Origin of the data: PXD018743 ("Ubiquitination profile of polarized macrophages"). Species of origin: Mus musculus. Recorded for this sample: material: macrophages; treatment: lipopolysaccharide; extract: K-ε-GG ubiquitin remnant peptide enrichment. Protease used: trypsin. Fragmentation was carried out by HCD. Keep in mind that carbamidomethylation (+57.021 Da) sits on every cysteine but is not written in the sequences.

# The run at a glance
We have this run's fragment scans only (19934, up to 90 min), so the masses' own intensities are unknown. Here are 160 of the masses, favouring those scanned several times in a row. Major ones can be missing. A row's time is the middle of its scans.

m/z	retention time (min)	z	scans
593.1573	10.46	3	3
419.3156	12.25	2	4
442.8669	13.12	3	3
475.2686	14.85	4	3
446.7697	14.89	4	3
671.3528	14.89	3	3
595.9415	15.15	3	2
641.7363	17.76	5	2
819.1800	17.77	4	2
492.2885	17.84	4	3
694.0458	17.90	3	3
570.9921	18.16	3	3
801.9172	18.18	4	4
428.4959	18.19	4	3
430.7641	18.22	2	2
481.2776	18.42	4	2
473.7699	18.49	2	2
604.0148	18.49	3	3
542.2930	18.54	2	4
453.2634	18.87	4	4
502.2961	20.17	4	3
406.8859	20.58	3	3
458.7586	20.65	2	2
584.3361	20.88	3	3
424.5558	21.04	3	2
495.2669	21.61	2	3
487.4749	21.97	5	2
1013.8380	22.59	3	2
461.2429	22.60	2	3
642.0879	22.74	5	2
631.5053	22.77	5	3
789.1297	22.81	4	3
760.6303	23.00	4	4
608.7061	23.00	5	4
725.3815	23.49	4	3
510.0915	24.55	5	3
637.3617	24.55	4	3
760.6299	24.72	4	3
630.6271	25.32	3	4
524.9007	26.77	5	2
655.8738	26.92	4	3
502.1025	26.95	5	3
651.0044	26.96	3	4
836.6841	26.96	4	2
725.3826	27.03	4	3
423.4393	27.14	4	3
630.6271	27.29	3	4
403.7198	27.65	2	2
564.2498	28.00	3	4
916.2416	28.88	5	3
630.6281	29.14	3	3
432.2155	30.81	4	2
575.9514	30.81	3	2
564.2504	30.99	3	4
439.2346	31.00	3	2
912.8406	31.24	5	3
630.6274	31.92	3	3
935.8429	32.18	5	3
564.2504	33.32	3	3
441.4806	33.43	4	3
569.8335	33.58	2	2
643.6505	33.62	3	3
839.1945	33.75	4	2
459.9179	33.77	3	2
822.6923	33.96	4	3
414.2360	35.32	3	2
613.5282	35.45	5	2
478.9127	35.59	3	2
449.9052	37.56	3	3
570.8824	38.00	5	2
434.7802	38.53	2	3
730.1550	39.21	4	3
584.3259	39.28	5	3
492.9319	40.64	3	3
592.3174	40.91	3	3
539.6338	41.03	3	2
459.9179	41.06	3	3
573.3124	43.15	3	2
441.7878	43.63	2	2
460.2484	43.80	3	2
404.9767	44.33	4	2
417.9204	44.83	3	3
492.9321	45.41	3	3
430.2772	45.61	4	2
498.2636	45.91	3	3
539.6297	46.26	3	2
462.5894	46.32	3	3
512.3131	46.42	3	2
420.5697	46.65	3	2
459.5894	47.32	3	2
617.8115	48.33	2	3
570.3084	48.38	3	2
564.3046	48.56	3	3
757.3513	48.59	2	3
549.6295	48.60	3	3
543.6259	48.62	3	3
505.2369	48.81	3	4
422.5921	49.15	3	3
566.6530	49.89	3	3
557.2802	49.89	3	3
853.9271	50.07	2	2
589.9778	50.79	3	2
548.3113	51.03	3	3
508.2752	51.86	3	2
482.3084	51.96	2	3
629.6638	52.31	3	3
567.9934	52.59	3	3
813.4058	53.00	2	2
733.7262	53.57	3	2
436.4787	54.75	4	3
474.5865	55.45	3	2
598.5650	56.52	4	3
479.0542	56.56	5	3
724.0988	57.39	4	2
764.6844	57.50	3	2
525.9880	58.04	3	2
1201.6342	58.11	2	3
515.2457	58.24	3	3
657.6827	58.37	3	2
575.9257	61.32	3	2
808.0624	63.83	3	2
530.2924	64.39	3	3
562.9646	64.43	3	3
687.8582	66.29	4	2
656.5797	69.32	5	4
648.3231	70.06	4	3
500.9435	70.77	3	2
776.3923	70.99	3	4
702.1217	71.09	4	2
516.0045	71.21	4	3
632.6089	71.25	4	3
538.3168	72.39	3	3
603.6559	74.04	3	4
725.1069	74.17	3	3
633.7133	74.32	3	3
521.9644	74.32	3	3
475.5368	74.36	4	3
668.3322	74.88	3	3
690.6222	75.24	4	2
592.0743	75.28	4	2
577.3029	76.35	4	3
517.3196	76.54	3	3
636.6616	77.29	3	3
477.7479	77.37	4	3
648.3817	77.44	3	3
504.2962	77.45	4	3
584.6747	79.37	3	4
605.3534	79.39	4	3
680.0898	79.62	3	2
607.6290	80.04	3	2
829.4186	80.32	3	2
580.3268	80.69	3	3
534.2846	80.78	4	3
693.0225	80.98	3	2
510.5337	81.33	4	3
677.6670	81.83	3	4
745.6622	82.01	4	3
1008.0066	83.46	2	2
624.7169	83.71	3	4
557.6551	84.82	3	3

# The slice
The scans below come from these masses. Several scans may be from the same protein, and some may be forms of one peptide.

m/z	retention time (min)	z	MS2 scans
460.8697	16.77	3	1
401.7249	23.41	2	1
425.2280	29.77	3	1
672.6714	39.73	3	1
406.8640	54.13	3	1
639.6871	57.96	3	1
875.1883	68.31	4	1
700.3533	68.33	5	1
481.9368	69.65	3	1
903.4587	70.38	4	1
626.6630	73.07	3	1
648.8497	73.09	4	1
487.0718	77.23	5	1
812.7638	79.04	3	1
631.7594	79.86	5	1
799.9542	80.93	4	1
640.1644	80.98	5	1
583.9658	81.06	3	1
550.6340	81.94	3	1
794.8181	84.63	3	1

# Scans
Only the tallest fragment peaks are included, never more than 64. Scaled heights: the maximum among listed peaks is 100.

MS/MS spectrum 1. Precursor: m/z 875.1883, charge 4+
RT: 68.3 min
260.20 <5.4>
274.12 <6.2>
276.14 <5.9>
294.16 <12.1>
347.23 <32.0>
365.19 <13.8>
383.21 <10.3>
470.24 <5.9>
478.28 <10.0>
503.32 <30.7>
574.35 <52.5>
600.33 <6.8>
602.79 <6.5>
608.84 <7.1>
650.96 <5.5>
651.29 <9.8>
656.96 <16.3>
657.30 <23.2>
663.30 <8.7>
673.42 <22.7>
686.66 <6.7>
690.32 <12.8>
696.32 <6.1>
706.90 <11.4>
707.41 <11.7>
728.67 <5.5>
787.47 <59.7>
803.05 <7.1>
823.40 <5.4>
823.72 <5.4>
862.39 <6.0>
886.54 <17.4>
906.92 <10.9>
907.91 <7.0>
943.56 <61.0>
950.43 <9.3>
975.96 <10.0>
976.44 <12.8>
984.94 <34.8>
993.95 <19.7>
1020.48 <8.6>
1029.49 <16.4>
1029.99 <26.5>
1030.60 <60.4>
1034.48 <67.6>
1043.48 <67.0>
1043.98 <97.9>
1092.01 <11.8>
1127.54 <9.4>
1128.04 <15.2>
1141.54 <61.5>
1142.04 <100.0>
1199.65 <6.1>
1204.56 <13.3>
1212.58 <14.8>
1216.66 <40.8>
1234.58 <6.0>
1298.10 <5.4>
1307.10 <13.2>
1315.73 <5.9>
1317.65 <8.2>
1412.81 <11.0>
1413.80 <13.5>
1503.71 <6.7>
Interpretation: GVHALSCHGWVLGEHGDSSVPVWSGVNVAGVSLK, probability 99%
Source protein: L-lactate dehydrogenase A chain (Ldha, P06151)
Fragment annotation:
y2	260.20
int. WS	274.12
b3-H2O	276.14
b3	294.16
y3	347.23
b4	365.19
int. PVW	383.21
int. PVWS	470.24
b5	478.28
y5	503.32
y6	574.35
y12-NH3²⁺	600.33
b11²⁺	602.79
y12²⁺	608.84
y7	673.42
y14²⁺	706.90
y14²⁺+i	707.41
y8	787.47
b23³⁺	823.40
b8	862.39
y9	886.54
b17²⁺	906.92
y10	943.56
b18²⁺	950.43
b19-H2O²⁺	984.94
b19²⁺	993.95
b20-H2O²⁺	1034.48
b20²⁺	1043.48
b20²⁺+i	1043.98
b21²⁺	1092.01
b22²⁺	1141.54
b22²⁺+i	1142.04
y12-NH3	1199.65
b11	1204.56
y12	1216.66
b23²⁺	1234.58
y13	1315.73
b12	1317.65
y14	1412.81
y14+i	1413.80
b14	1503.71

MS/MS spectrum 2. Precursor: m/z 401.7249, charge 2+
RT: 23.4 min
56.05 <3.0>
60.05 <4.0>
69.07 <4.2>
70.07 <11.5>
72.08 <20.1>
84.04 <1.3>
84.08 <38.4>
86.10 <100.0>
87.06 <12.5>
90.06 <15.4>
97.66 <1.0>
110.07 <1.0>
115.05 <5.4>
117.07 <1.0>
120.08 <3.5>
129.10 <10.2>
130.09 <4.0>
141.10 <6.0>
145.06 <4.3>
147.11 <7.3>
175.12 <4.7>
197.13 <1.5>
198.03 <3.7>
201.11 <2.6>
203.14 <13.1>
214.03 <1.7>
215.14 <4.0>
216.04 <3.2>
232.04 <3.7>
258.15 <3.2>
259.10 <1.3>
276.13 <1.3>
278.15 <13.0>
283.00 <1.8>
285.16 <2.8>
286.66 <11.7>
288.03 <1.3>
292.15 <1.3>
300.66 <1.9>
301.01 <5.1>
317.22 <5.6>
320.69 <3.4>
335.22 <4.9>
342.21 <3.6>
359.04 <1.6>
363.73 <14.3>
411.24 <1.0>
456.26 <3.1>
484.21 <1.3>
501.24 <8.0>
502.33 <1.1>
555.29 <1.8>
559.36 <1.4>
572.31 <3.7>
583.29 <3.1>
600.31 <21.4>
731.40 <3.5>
Interpretation: SGNK(gg)VIA, probability 70%
Source protein: C-C motif chemokine 6 (Ccl6, P27784), if the peptide is right
Fragment annotation:
a1	60.05
imm V	72.08
imm L/I	86.10
imm N	87.06
y1	90.06
a2	117.07
b2	145.06
y2	203.14
b3	259.10
b5-NH3²⁺	292.15
b5²⁺	300.66
int. K(gg)V	342.21
int. NK(gg)V	456.26
b4-NH3	484.21
b4	501.24
a5	572.31
b5-NH3	583.29
b5	600.31

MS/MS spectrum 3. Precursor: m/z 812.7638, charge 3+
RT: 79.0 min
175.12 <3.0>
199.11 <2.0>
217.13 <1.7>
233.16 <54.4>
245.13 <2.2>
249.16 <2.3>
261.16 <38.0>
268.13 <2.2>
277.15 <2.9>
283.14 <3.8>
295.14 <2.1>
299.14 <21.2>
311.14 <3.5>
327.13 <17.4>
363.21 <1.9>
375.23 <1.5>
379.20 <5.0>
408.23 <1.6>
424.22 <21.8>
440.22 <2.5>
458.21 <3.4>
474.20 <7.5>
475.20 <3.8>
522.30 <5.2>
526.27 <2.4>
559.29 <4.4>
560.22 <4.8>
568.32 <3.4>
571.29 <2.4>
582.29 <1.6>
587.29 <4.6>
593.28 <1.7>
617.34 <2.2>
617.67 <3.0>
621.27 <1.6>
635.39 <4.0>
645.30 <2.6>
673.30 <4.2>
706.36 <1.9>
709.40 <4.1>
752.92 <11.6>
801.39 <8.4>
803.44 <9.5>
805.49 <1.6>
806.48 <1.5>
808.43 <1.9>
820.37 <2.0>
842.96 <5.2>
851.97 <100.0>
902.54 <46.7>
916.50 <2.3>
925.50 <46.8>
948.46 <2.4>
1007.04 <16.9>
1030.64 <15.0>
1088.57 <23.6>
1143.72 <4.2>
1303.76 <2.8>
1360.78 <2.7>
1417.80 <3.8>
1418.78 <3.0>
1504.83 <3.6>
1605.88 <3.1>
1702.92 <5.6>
Interpretation: FIYYFPTSGGCIKPGIIFISR, probability 99%
Source protein: C-C motif chemokine 6 (Ccl6, P27784)
Fragment annotation:
y1	175.12
int. PT	199.11
a2	233.16
y2-NH3	245.13
int. IY-CO	249.16
b2	261.16
int. IY	277.15
int. YF-CO	283.14
int. YY-CO	299.14
int. YF	311.14
int. YY	327.13
y3	375.23
b3	424.22
int. IYY	440.22
int. YYF	474.20
y4	522.30
a4	559.29
int. PTSGGC	560.22
b4	587.29
y5	635.39
y13²⁺	709.40
y14²⁺	752.92
y15²⁺	803.44
y7	805.49
y16-H2O²⁺	842.96
y16²⁺	851.97
y8	902.54
y17-H2O²⁺	916.50
y17²⁺	925.50
y18²⁺	1007.04
y9	1030.64
y19²⁺	1088.57
y10	1143.72
y11	1303.76
y12	1360.78
y13	1417.80
y14	1504.83
y15	1605.88
y16	1702.92

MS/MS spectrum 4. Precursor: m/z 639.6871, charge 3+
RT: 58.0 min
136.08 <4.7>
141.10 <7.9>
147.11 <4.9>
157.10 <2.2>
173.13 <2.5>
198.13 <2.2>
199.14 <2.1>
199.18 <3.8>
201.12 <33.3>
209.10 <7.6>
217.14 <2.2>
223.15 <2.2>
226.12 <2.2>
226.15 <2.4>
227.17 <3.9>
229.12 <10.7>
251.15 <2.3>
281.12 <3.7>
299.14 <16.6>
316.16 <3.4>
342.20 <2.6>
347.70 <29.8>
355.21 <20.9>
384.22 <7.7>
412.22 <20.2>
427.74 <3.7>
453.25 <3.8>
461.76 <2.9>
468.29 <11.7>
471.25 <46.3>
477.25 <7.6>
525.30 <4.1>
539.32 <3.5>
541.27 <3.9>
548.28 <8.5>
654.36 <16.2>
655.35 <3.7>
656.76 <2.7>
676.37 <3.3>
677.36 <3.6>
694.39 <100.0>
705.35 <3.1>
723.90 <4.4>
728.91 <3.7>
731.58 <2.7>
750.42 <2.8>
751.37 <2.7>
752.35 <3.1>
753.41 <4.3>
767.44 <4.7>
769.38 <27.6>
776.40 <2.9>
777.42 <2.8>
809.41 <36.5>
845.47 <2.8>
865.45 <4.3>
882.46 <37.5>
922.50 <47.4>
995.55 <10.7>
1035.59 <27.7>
Interpretation: DLK(gg)PSNILLDPELHAK, probability 99%
Source protein: Receptor-interacting serine/threonine-protein kinase 3 (Ripk3, Q9QZL0)
Fragment annotation:
y1	147.11
int. IL-CO	199.18
a2	201.12
int. HA	209.10
int. LH-CO	223.15
int. IL	227.17
b2	229.12
int. LH	251.15
int. PSN-H2O	281.12
int. PSN	299.14
int. LLD	342.20
y6²⁺	347.70
y3	355.21
int. PSNI	412.22
b3-H2O	453.25
y8²⁺	461.76
y4	468.29
b3	471.25
int. PELH	477.25
int. PSNIL	525.30
int. PELHA	548.28
b5	655.35
y6-H2O	676.37
y6-NH3	677.36
y6	694.39
y13²⁺	723.90
b6-H2O	751.37
b6-NH3	752.35
b6	769.38
y7	809.41
b7-NH3	865.45
b7	882.46
y8	922.50
b8	995.55
y9	1035.59

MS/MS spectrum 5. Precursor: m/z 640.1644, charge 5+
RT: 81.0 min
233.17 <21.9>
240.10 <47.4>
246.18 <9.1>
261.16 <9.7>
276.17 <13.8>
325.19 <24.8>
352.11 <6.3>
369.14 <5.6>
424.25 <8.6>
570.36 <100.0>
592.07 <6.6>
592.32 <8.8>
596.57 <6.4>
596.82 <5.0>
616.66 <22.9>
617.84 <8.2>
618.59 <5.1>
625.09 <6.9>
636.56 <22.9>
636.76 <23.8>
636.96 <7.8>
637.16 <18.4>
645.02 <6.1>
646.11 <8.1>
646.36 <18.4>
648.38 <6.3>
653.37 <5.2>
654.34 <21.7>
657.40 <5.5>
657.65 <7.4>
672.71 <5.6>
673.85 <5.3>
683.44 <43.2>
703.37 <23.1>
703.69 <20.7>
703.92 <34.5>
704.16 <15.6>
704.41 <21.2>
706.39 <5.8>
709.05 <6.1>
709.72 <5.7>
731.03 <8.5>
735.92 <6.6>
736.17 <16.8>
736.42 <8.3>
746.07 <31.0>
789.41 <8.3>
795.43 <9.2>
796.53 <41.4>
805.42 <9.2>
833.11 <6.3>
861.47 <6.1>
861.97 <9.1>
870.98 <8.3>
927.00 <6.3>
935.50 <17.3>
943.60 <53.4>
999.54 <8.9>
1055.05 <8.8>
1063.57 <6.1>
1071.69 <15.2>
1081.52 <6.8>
Interpretation: QQEGESRLNLVQRNVNIFKFIIPNIVK, probability 90%
Source protein: L-lactate dehydrogenase A chain (Ldha, P06151)
Fragment annotation:
int. IF-CO	233.17
b2-NH3	240.10
y2	246.18
int. IF	261.16
int. FK	276.17
int. IPN	325.19
b3-NH3	369.14
int. PNIV	424.25
y5	570.36
parent-H2O⁵⁺	636.56
parent-NH3⁵⁺	636.76
parent-NH3⁵⁺+i	636.96
parent-NH3⁵⁺+2i	637.16
y16³⁺	648.38
y6	683.44
y7	796.53
y8	943.60
b18-NH3²⁺	1055.05
b18²⁺	1063.57
y9	1071.69

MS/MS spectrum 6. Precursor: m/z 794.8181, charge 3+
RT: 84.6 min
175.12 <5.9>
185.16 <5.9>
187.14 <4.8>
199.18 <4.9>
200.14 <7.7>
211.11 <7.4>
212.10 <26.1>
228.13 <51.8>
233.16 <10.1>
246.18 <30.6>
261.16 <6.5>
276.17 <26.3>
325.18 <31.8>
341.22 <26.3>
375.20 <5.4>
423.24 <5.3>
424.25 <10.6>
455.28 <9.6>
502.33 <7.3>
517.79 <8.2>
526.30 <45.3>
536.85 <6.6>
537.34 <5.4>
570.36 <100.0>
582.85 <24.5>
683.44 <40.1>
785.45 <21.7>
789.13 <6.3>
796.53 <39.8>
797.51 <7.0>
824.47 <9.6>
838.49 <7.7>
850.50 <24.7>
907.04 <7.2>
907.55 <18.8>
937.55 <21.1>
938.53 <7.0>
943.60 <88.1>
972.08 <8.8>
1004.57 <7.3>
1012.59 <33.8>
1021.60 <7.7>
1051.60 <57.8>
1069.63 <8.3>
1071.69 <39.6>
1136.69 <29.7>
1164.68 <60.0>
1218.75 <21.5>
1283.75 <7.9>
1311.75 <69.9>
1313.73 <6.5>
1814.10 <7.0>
Against scan 5, this peptide measures about 814.35 Da lighter. Recurring here: scan 5's y2, y5, y6, y7, y8 and y9.
Interpretation: LNLVQRNVNIFKFIIPNIVK, probability 99%
Source protein: L-lactate dehydrogenase A chain (Ldha, P06151)
Fragment annotation:
a2	200.14
b2-NH3	211.11
int. PN	212.10
b2	228.13
int. IF-CO	233.16
y2	246.18
int. IF	261.16
int. FK	276.17
int. IPN	325.18
b3	341.22
int. NIF	375.20
int. FKF	423.24
int. PNIV	424.25
int. KFII	502.33
b9-NH3²⁺	517.79
b9²⁺	526.30
y5	570.36
b10²⁺	582.85
y6	683.44
b13-NH3²⁺	785.45
parent-NH3³⁺	789.13
y7	796.53
b7	838.49
b14²⁺	850.50
b15²⁺	907.04
b8	937.55
y8	943.60
y16²⁺	972.08
b17²⁺	1012.59
y17²⁺	1021.60
b9	1051.60
y18-NH3²⁺	1069.63
y9	1071.69
a10	1136.69
b10	1164.68
y10	1218.75
a11	1283.75
b11	1311.75

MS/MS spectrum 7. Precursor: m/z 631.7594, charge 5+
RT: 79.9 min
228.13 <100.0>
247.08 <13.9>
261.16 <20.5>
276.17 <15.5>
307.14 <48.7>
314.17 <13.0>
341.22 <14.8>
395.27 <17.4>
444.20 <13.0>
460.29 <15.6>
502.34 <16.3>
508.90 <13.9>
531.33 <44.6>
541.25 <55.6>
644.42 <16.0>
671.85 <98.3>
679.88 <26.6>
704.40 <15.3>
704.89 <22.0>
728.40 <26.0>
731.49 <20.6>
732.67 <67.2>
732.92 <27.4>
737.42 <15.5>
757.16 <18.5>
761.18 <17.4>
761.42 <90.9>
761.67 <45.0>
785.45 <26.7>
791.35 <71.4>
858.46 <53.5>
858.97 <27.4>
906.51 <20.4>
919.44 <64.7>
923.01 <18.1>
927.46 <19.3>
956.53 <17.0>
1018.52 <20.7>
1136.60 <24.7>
Relative to scan 6, this peptide measures about 772.33 Da heavier. Recurring here: scan 6's b2 and b3. Shifted by that mass: that scan's y2 to 1018.52 (y8 here).
Interpretation: LNLVQRNVNIFKFIIPNIVKYSPHCK, probability 90%
Source protein: L-lactate dehydrogenase A chain (Ldha, P06151)
Fragment annotation:
b2	228.13
int. IF	261.16
int. FK	276.17
y2	307.14
b3	341.22
y3	444.20
y4	541.25
y11²⁺	671.85
y12²⁺	728.40
b13-NH3²⁺	785.45
y6	791.35
y14²⁺	858.46
y7	919.44
y8	1018.52

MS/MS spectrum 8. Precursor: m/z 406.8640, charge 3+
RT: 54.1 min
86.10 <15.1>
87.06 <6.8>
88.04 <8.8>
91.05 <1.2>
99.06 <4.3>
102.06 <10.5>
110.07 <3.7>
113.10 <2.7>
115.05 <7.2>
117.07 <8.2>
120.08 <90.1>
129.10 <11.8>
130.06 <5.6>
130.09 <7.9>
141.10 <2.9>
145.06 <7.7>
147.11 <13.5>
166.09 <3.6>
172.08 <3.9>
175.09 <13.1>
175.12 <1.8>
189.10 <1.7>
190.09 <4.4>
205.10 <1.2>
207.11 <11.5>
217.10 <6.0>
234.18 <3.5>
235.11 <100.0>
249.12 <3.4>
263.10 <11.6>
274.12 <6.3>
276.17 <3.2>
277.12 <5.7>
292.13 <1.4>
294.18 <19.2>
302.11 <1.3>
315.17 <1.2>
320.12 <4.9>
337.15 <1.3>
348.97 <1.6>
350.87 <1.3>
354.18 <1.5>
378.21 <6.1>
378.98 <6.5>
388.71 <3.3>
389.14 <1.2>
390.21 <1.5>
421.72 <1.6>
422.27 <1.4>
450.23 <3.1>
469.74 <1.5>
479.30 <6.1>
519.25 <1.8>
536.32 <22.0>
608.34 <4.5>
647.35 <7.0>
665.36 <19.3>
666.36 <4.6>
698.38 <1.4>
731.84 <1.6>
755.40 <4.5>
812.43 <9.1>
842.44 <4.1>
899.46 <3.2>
Interpretation: DFGSFEK(gg)FK, probability 99%
Source protein: Superoxide dismutase [Mn], mitochondrial (Sod2, P09671)
Fragment annotation:
a1	88.04
imm E	102.06
int. GS-CO	117.07
imm F	120.08
y1-H2O	129.10
y1-NH3	130.09
int. GS	145.06
y1	147.11
int. FG	205.10
a2	235.11
int. FE-CO	249.12
b2	263.10
y2-H2O	276.17
int. FE	277.12
a3	292.13
y2	294.18
b3-H2O	302.11
b3	320.12
b4-H2O	389.14
int. K(gg)F	390.21
y6²⁺	450.23
y7-H2O²⁺	469.74
int. FEK(gg)	519.25
y3	536.32
y4-H2O	647.35
y4	665.36
y5	812.43
y6	899.46

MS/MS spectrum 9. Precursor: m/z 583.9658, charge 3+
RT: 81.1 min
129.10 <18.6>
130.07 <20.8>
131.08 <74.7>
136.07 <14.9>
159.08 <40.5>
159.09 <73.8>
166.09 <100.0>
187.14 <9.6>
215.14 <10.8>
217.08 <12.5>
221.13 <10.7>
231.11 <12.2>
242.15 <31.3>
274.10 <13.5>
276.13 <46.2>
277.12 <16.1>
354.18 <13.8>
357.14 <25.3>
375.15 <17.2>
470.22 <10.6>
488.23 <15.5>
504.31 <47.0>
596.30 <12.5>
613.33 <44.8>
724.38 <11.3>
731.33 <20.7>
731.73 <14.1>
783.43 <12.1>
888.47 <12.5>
Interpretation: SADTLWGIQK(gg)ELQF, probability 90%
Source protein: L-lactate dehydrogenase A chain (Ldha, P06151)
Fragment annotation:
a2	131.08
b2	159.08
imm W	159.09
y1	166.09
int. TL-CO	187.14
int. TL	215.14
int. DT	217.08
int. IQ	242.15
b3	274.10
y2-H2O	276.13
y2-NH3	277.12
b4-H2O	357.14
b4	375.15
b5-H2O	470.22
b5	488.23
int. IQK(gg)E	613.33
b7	731.33
y6-H2O	888.47

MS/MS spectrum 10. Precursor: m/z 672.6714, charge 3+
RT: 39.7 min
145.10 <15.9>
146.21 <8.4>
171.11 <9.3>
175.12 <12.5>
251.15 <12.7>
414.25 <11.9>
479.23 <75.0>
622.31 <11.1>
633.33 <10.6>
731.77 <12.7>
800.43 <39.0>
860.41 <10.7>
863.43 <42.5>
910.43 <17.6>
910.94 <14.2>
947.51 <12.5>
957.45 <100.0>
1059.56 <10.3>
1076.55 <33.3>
Interpretation: LHLEEPSGPVPGK(gg)CPER, probability 90%
Source protein: Receptor-interacting serine/threonine-protein kinase 3 (Ripk3, Q9QZL0)
Fragment annotation:
y1	175.12
b2	251.15
y7²⁺	479.23
b5	622.31
y6	860.41
b8	863.43
y7	957.45
b10	1059.56

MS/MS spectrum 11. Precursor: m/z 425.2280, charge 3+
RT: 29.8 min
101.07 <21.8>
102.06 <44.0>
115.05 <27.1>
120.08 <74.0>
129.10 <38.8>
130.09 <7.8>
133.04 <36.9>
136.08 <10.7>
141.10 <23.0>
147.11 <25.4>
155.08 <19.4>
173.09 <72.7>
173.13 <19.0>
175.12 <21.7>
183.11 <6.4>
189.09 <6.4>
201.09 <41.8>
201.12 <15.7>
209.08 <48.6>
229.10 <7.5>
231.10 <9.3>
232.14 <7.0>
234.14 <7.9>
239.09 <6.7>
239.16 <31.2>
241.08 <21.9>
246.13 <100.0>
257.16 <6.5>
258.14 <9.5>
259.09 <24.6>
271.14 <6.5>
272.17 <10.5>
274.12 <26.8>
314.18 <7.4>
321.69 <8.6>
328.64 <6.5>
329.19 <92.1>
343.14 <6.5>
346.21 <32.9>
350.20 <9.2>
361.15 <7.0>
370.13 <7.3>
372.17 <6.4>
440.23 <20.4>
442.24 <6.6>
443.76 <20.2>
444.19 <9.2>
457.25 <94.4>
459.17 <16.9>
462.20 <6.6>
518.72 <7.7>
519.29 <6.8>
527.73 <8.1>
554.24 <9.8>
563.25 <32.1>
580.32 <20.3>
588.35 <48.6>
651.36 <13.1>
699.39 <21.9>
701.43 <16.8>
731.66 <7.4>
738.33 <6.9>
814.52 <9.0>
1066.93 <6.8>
Interpretation: CLSTLK(gg)QGPR, probability 99%
Source protein: C-C motif chemokine 6 (Ccl6, P27784)
Fragment annotation:
imm Q	101.07
a1	133.04
y1	175.12
a2	246.13
y2	272.17
b2	274.12
y3	329.19
b3-H2O	343.14
y5²⁺	350.20
b3	361.15
y4-NH3	440.23
b4-H2O	444.19
y4	457.25
b4	462.20
y5	699.39

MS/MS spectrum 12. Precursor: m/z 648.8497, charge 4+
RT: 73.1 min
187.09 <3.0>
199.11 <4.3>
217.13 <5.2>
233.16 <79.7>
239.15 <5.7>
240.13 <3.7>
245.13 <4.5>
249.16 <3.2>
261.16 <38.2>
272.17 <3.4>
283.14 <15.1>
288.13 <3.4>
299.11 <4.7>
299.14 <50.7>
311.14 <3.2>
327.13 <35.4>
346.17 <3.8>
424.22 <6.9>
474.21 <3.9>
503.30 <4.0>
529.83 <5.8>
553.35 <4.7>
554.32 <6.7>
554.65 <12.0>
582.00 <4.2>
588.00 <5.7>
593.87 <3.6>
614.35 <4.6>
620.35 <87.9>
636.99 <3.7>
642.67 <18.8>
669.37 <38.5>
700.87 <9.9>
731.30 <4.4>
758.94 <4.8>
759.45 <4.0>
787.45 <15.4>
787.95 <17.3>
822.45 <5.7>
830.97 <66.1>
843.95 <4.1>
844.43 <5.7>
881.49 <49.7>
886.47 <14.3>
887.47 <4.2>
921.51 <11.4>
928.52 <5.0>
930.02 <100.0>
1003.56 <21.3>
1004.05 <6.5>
Compared with scan 3, this peptide measures about 156.10 Da heavier. Shared peaks include scan 3's b2 and b3. Moved by the same mass, divided by the ion's charge: scan 3's y13²⁺ to 787.45 (y14²⁺ here), y14²⁺ to 830.97 (y15²⁺ here), y15²⁺ to 881.49 (y16²⁺ here), y16²⁺ to 930.02 (y17²⁺ here), y17²⁺ to 1003.56 (y18²⁺ here).
Interpretation: FIYYFPTSGGCIKPGIIFISRR, probability 90%
Source protein: C-C motif chemokine 6 (Ccl6, P27784)
Fragment annotation:
int. PT	199.11
int. FP-CO	217.13
a2	233.16
int. FP	245.13
b2	261.16
int. YF-CO	283.14
int. YY-CO	299.14
int. YF	311.14
int. YY	327.13
int. FPT	346.17
b3	424.22
int. YYF	474.21
y9²⁺	529.83
y15³⁺	554.32
y15³⁺+i	554.65
y16³⁺	588.00
y10²⁺	593.87
y17³⁺	620.35
y18³⁺	669.37
y13²⁺	758.94
y14²⁺	787.45
y14²⁺+i	787.95
y15-NH3²⁺	822.45
y15²⁺	830.97
y16²⁺	881.49
y17-NH3²⁺	921.51
y17²⁺	930.02
y18²⁺	1003.56

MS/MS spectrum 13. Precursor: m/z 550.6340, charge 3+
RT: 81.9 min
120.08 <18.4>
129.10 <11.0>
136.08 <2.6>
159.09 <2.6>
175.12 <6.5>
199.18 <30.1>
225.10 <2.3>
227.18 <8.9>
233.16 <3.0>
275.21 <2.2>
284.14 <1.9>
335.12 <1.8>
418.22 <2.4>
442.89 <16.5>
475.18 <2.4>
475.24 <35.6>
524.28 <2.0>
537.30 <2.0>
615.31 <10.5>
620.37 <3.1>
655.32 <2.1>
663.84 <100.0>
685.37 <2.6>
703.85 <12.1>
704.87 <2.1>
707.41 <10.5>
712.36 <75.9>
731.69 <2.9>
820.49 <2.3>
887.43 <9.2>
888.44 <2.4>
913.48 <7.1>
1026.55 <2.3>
Interpretation: LLPPWRPWWWGR, probability 99%
Source protein: Zinc finger HIT domain-containing protein 2 (Znhit2, Q9QY66)
Fragment annotation:
imm W	159.09
y1	175.12
a2	199.18
b2	227.18
int. PW	284.14
y3	418.22
y9³⁺	442.89
y10³⁺	475.24
y8²⁺	615.31
y9-NH3²⁺	655.32
y9²⁺	663.84
y10-NH3²⁺	703.85
y10²⁺	712.36
y6	887.43
Likely also present: FLSHSLVELLNQISPTFKK/4 at m/z 551.06, with y2 275.21, y5 620.37, b6 685.37, y6 707.41, y7 820.49, b8 913.48

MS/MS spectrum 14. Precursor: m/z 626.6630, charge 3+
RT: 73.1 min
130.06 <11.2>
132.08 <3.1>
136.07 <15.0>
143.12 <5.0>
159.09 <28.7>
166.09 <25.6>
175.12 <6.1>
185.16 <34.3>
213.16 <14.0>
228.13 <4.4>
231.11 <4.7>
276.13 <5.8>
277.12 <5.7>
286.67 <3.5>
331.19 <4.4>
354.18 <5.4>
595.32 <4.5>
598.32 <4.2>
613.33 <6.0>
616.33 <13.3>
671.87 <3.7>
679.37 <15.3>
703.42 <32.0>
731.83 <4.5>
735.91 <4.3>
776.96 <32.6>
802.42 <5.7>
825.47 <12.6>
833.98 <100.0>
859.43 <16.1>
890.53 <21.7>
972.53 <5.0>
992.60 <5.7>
Compared with scan 9, this peptide measures about 128.09 Da heavier. The peaks in common include scan 9's y1. Shifted by that mass: that scan's b5 to 616.33 (b6 here), b7 to 859.43 (b8 here).
Interpretation: KSADTLWGIQK(gg)ELQF, probability 90%
Source protein: L-lactate dehydrogenase A chain (Ldha, P06151)
Fragment annotation:
imm W	159.09
y1	166.09
y2-H2O	276.13
y2-NH3	277.12
b6-H2O	598.32
b6	616.33
b11²⁺	671.87
y10-H2O²⁺	679.37
b7	802.42
b8	859.43
b9	972.53

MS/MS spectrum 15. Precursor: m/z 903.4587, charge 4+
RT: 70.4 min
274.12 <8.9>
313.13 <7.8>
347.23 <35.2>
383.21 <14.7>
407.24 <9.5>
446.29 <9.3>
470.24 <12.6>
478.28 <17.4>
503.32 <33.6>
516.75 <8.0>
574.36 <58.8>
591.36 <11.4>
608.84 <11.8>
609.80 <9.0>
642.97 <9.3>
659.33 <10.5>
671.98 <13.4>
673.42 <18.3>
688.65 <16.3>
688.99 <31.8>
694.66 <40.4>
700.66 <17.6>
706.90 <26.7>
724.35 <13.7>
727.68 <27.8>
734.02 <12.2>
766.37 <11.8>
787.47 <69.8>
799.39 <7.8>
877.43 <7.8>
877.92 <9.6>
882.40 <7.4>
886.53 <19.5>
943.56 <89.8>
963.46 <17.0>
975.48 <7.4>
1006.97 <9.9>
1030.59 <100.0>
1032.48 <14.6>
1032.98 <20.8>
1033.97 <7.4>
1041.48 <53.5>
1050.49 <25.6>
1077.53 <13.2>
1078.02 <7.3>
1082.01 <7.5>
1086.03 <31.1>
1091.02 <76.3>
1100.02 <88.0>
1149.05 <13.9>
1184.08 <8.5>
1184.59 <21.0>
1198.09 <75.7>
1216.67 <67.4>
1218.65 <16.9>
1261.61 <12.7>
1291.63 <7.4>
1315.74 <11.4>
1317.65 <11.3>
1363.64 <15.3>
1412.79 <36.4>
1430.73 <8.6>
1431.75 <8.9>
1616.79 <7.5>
Compared with scan 1, this peptide measures about 113.08 Da heavier. Shared peaks include that scan's y8, y9, y10, y12, y12²⁺, y13, y14 and y14²⁺. Moved by the same mass: scan 1's b3 to 407.24 (b4 here), b4 to 478.28 (b5 here), b5 to 591.36 (b6 here), b8 to 975.48 (b9 here), b11 to 1317.65 (b12 here).
Interpretation: LGVHALSCHGWVLGEHGDSSVPVWSGVNVAGVSLK, probability 99%
Source protein: L-lactate dehydrogenase A chain (Ldha, P06151)
Fragment annotation:
int. WS	274.12
y3	347.23
int. PVW	383.21
b4	407.24
y4	446.29
int. PVWS	470.24
b5	478.28
y5	503.32
b10²⁺	516.75
y6	574.36
b6	591.36
y12²⁺	608.84
b11²⁺	609.80
b12²⁺	659.33
y7	673.42
b20³⁺	700.66
y14²⁺	706.90
y8	787.47
b16²⁺	877.43
y9	886.53
y10	943.56
b18²⁺	963.46
b9	975.48
b19²⁺	1006.97
y11	1030.59
b20-H2O²⁺	1041.48
b20²⁺	1050.49
b21-H2O²⁺	1091.02
b21²⁺	1100.02
b23²⁺	1198.09
y12	1216.67
y13	1315.74
b12	1317.65
y14	1412.79
b13	1430.73
b15	1616.79

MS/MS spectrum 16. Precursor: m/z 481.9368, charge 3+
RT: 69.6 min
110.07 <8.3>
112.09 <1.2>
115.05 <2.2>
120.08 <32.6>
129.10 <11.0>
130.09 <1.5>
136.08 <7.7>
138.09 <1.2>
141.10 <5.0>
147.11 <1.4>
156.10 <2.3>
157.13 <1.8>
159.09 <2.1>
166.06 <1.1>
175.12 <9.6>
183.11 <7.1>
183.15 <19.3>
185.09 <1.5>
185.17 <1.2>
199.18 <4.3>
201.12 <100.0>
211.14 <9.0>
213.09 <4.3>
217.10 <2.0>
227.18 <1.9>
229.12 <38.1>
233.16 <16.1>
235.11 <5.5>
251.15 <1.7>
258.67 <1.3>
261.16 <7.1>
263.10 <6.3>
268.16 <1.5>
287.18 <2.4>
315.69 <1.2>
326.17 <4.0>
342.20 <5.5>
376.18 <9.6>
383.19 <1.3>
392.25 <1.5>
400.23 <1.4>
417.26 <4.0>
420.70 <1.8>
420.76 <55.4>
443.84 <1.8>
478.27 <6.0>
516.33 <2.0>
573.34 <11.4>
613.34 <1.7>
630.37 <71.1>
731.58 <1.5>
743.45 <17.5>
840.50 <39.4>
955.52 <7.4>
Interpretation: DLLFDPLGGVK(gg)R, probability 99%
Source protein: Zinc finger CCCH type containing 7B (Zc3h7b, F8VPP8)
Fragment annotation:
imm R-NH3	112.09
int. GG	115.05
imm F	120.08
y1	175.12
int. PL-CO	183.15
int. DP-CO	185.09
int. LL-CO	199.18
a2	201.12
int. PL	211.14
int. DP	213.09
int. LL	227.18
b2	229.12
int. LF-CO	233.16
int. FD-CO	235.11
y3²⁺	258.67
int. LF	261.16
int. FD	263.10
int. PLG	268.16
y4²⁺	287.18
y5²⁺	315.69
int. DPL	326.17
b3	342.20
int. LFD	376.18
int. DPLG	383.19
y2-NH3	400.23
y2	417.26
y7²⁺	420.76
y8²⁺	478.27
y3	516.33
y4	573.34
y5-NH3	613.34
y5	630.37
y6	743.45
y7	840.50
y8	955.52

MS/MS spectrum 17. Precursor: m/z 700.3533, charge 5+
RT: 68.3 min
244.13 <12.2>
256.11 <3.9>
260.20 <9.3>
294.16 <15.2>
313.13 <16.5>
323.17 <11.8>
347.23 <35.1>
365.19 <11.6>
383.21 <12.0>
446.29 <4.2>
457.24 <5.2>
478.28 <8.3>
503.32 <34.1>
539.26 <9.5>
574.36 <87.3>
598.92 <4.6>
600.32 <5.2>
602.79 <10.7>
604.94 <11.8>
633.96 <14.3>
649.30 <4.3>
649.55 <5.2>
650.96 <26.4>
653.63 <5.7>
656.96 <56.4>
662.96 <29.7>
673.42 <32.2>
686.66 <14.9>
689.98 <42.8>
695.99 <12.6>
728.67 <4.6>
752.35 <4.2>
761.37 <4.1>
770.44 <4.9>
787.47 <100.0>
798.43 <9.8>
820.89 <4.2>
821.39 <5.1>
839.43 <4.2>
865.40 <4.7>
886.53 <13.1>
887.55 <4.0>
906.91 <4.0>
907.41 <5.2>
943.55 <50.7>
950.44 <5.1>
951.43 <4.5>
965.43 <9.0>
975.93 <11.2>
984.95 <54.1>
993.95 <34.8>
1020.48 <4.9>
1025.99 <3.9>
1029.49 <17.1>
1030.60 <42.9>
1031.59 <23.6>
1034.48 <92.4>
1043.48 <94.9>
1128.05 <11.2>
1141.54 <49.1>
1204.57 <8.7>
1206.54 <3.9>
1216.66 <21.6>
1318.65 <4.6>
Same neutral mass as scan 1, in a different charge state and at about the same time. Shared peaks include that scan's y3, y5, y6, y7, y8, y9, y10 and y12.
Interpretation: GVHALSCHGWVLGEHGDSSVPVWSGVNVAGVSLK, probability 99%
Source protein: L-lactate dehydrogenase A chain (Ldha, P06151)
Fragment annotation:
int. SGV	244.13
y2	260.20
b3	294.16
y3	347.23
b4	365.19
int. PVW	383.21
y4	446.29
b5	478.28
y5	503.32
y6	574.36
y12-NH3²⁺	600.32
b11²⁺	602.79
b17³⁺	604.94
b18³⁺	633.96
b19³⁺	662.96
y7	673.42
b20³⁺	695.99
b22³⁺	761.37
y8-NH3	770.44
y8	787.47
b15²⁺	820.89
b15²⁺+i	821.39
y9	886.53
b17²⁺	906.91
b17²⁺+i	907.41
y10	943.55
b19-H2O²⁺	984.95
b19²⁺	993.95
b20-H2O²⁺	1034.48
b20²⁺	1043.48
b22²⁺	1141.54
b11	1204.57
y12	1216.66

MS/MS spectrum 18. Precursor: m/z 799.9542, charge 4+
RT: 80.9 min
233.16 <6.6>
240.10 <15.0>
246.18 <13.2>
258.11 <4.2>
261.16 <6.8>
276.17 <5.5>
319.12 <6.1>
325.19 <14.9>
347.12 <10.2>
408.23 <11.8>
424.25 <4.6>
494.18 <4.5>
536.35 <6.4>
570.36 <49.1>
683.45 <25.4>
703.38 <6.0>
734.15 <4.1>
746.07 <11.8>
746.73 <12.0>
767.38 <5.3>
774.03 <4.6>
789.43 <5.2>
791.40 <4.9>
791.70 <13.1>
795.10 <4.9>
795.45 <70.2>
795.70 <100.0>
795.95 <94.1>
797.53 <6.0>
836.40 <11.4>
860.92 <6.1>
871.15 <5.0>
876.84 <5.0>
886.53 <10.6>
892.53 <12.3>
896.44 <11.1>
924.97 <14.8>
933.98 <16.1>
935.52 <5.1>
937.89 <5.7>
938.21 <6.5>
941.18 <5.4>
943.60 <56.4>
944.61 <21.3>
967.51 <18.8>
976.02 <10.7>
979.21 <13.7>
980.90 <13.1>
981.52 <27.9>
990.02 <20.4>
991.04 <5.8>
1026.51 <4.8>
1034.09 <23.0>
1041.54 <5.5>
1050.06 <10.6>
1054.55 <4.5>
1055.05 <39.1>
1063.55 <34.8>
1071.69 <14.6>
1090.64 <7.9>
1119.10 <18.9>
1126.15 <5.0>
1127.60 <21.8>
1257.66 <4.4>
Same neutral mass as scan 5, at another charge and at about the same time. Shared peaks include scan 5's b18²⁺, y2, y5, y6, y8 and y9.
Interpretation: QQEGESRLNLVQRNVNIFKFIIPNIVK, probability 90%
Source protein: L-lactate dehydrogenase A chain (Ldha, P06151)
Fragment annotation:
int. IF-CO	233.16
b2-NH3	240.10
y2	246.18
int. QE	258.11
int. IF	261.16
int. FK	276.17
int. IPN	325.19
int. PNIV	424.25
y9²⁺	536.35
y5	570.36
y6	683.45
parent-H2O⁴⁺	795.45
parent-NH3⁴⁺	795.70
parent-NH3⁴⁺+i	795.95
b16-NH3²⁺	924.97
y24³⁺	937.89
y8	943.60
y25³⁺	980.90
b17²⁺	990.02
b18-H2O²⁺	1054.55
b18-NH3²⁺	1055.05
b18²⁺	1063.55
y9	1071.69
b19-NH3²⁺	1119.10
b19²⁺	1127.60

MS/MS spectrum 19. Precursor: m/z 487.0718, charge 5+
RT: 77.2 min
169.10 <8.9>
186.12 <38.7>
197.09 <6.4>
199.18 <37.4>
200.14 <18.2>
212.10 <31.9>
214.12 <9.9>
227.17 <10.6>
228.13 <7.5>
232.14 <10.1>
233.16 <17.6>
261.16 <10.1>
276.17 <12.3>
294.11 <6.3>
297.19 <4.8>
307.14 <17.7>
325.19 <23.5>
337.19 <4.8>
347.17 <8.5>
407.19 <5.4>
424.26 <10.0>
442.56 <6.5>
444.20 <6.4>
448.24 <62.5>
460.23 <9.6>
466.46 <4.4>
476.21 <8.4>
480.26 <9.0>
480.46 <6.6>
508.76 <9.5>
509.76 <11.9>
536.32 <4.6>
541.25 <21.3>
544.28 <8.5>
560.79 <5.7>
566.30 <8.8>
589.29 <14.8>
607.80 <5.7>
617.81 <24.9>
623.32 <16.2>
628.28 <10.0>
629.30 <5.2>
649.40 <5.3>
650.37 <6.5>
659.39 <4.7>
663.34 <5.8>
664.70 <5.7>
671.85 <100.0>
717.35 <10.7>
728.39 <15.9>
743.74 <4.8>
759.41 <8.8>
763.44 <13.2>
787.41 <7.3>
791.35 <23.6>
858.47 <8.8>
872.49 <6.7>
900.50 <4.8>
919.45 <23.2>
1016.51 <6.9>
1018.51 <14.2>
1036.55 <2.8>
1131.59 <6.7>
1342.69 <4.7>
Against scan 7, this peptide measures about 723.44 Da lighter. The peaks in common include that scan's y3, y4, y6, y7, y8, y11²⁺, y12²⁺ and y14²⁺.
Interpretation: NVNIFKFIIPNIVKYSPHCK, probability 99%
Source protein: L-lactate dehydrogenase A chain (Ldha, P06151)
Fragment annotation:
a2	186.12
b2-NH3	197.09
int. II-CO	199.18
int. NI-CO	200.14
int. PN	212.10
b2	214.12
int. II	227.17
int. NI	228.13
int. IF-CO	233.16
int. IF	261.16
int. FK	276.17
y2	307.14
int. IPN	325.19
int. PNIV	424.26
y3	444.20
y11³⁺	448.24
y7²⁺	460.23
y8²⁺	509.76
b9-H2O²⁺	536.32
y4	541.25
y9²⁺	566.30
y10²⁺	623.32
y5	628.28
y11-NH3²⁺	663.34
y11²⁺	671.85
y12²⁺	728.39
y6	791.35
y14²⁺	858.47
y7	919.45
y8	1018.51
y9	1131.59
y11	1342.69

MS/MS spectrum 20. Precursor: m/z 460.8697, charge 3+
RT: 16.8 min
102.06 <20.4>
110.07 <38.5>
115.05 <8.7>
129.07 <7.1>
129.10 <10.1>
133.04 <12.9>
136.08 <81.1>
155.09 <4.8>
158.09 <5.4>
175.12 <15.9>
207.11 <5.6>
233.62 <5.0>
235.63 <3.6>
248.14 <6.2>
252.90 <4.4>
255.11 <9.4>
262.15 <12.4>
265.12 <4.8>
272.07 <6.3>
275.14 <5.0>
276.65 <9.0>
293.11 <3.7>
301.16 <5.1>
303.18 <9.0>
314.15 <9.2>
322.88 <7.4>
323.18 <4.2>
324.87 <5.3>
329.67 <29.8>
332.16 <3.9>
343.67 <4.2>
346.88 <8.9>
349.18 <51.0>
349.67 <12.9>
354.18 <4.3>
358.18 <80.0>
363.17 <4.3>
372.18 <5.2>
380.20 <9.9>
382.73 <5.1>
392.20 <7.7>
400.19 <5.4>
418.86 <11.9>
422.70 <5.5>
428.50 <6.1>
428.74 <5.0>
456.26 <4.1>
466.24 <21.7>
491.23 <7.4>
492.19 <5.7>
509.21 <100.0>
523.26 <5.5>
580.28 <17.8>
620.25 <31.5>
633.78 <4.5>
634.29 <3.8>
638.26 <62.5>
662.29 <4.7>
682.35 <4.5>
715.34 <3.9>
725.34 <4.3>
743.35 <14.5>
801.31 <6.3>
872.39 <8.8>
Interpretation: HK(gg)EAYECSSR, probability 99%
Source protein: Zinc finger CCCH type containing 7B (Zc3h7b, F8VPP8)
Fragment annotation:
imm E	102.06
imm H	110.07
imm C(cam)	133.04
imm Y	136.08
y1-NH3	158.09
y1	175.12
y4²⁺	255.11
y2	262.15
int. YE-CO	265.12
int. YE	293.11
y3-NH3	332.16
y3	349.18
b2-NH3	363.17
b5²⁺	372.18
b2	380.20
b3-H2O	491.23
y4-NH3	492.19
y4	509.21
b4	580.28
y5-H2O	620.25
y5	638.26
b5-H2O	725.34
b5	743.35
y6	801.31
b6	872.39

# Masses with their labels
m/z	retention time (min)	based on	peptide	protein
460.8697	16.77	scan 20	HK(gg)EAYECSSR	Zc3h7b
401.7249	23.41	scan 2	SGNK(gg)VIA (uncertain)	Ccl6, if the peptide is right
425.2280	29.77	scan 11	CLSTLK(gg)QGPR	Ccl6
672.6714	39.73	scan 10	LHLEEPSGPVPGK(gg)CPER	Ripk3
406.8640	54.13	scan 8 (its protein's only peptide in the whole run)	DFGSFEK(gg)FK	Sod2 (rests on one peptide)
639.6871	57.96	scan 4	DLK(gg)PSNILLDPELHAK	Ripk3
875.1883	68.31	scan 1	GVHALSCHGWVLGEHGDSSVPVWSGVNVAGVSLK	Ldha
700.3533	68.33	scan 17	GVHALSCHGWVLGEHGDSSVPVWSGVNVAGVSLK	Ldha
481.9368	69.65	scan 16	DLLFDPLGGVK(gg)R	Zc3h7b
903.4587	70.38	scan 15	LGVHALSCHGWVLGEHGDSSVPVWSGVNVAGVSLK	Ldha
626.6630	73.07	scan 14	KSADTLWGIQK(gg)ELQF	Ldha
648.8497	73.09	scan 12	FIYYFPTSGGCIKPGIIFISRR	Ccl6
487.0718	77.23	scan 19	NVNIFKFIIPNIVKYSPHCK	Ldha
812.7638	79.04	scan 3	FIYYFPTSGGCIKPGIIFISR	Ccl6
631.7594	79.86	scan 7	LNLVQRNVNIFKFIIPNIVKYSPHCK	Ldha
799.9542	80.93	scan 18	QQEGESRLNLVQRNVNIFKFIIPNIVK	Ldha
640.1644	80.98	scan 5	QQEGESRLNLVQRNVNIFKFIIPNIVK	Ldha
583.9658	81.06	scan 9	SADTLWGIQK(gg)ELQF	Ldha
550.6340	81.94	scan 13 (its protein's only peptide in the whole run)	LLPPWRPWWWGR	Znhit2 (rests on one peptide)
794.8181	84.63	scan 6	LNLVQRNVNIFKFIIPNIVK	Ldha

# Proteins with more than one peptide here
- Scans 1, 5, 6, 7, 9, 14, 15, 17, 18 and 19: 8 peptides of L-lactate dehydrogenase A chain (Ldha, P06151). These scans cover residues 100-132, 178-212 and 318-332 of its 332 residues.
- Scans 3, 11 and 12: 3 peptides of C-C motif chemokine 6 (Ccl6, P27784). These scans cover residues 63-84 and 100-109 of its 116 residues. Scan 2 may belong here too.
- Scans 4 and 10: 2 peptides of Receptor-interacting serine/threonine-protein kinase 3 (Ripk3, Q9QZL0). These scans cover residues 143-158 and 347-363 of its 486 residues.
- Scans 16 and 20: 2 peptides of Zinc finger CCCH type containing 7B (Zc3h7b, F8VPP8). These scans cover residues 132-141 and 524-535 of its 982 residues.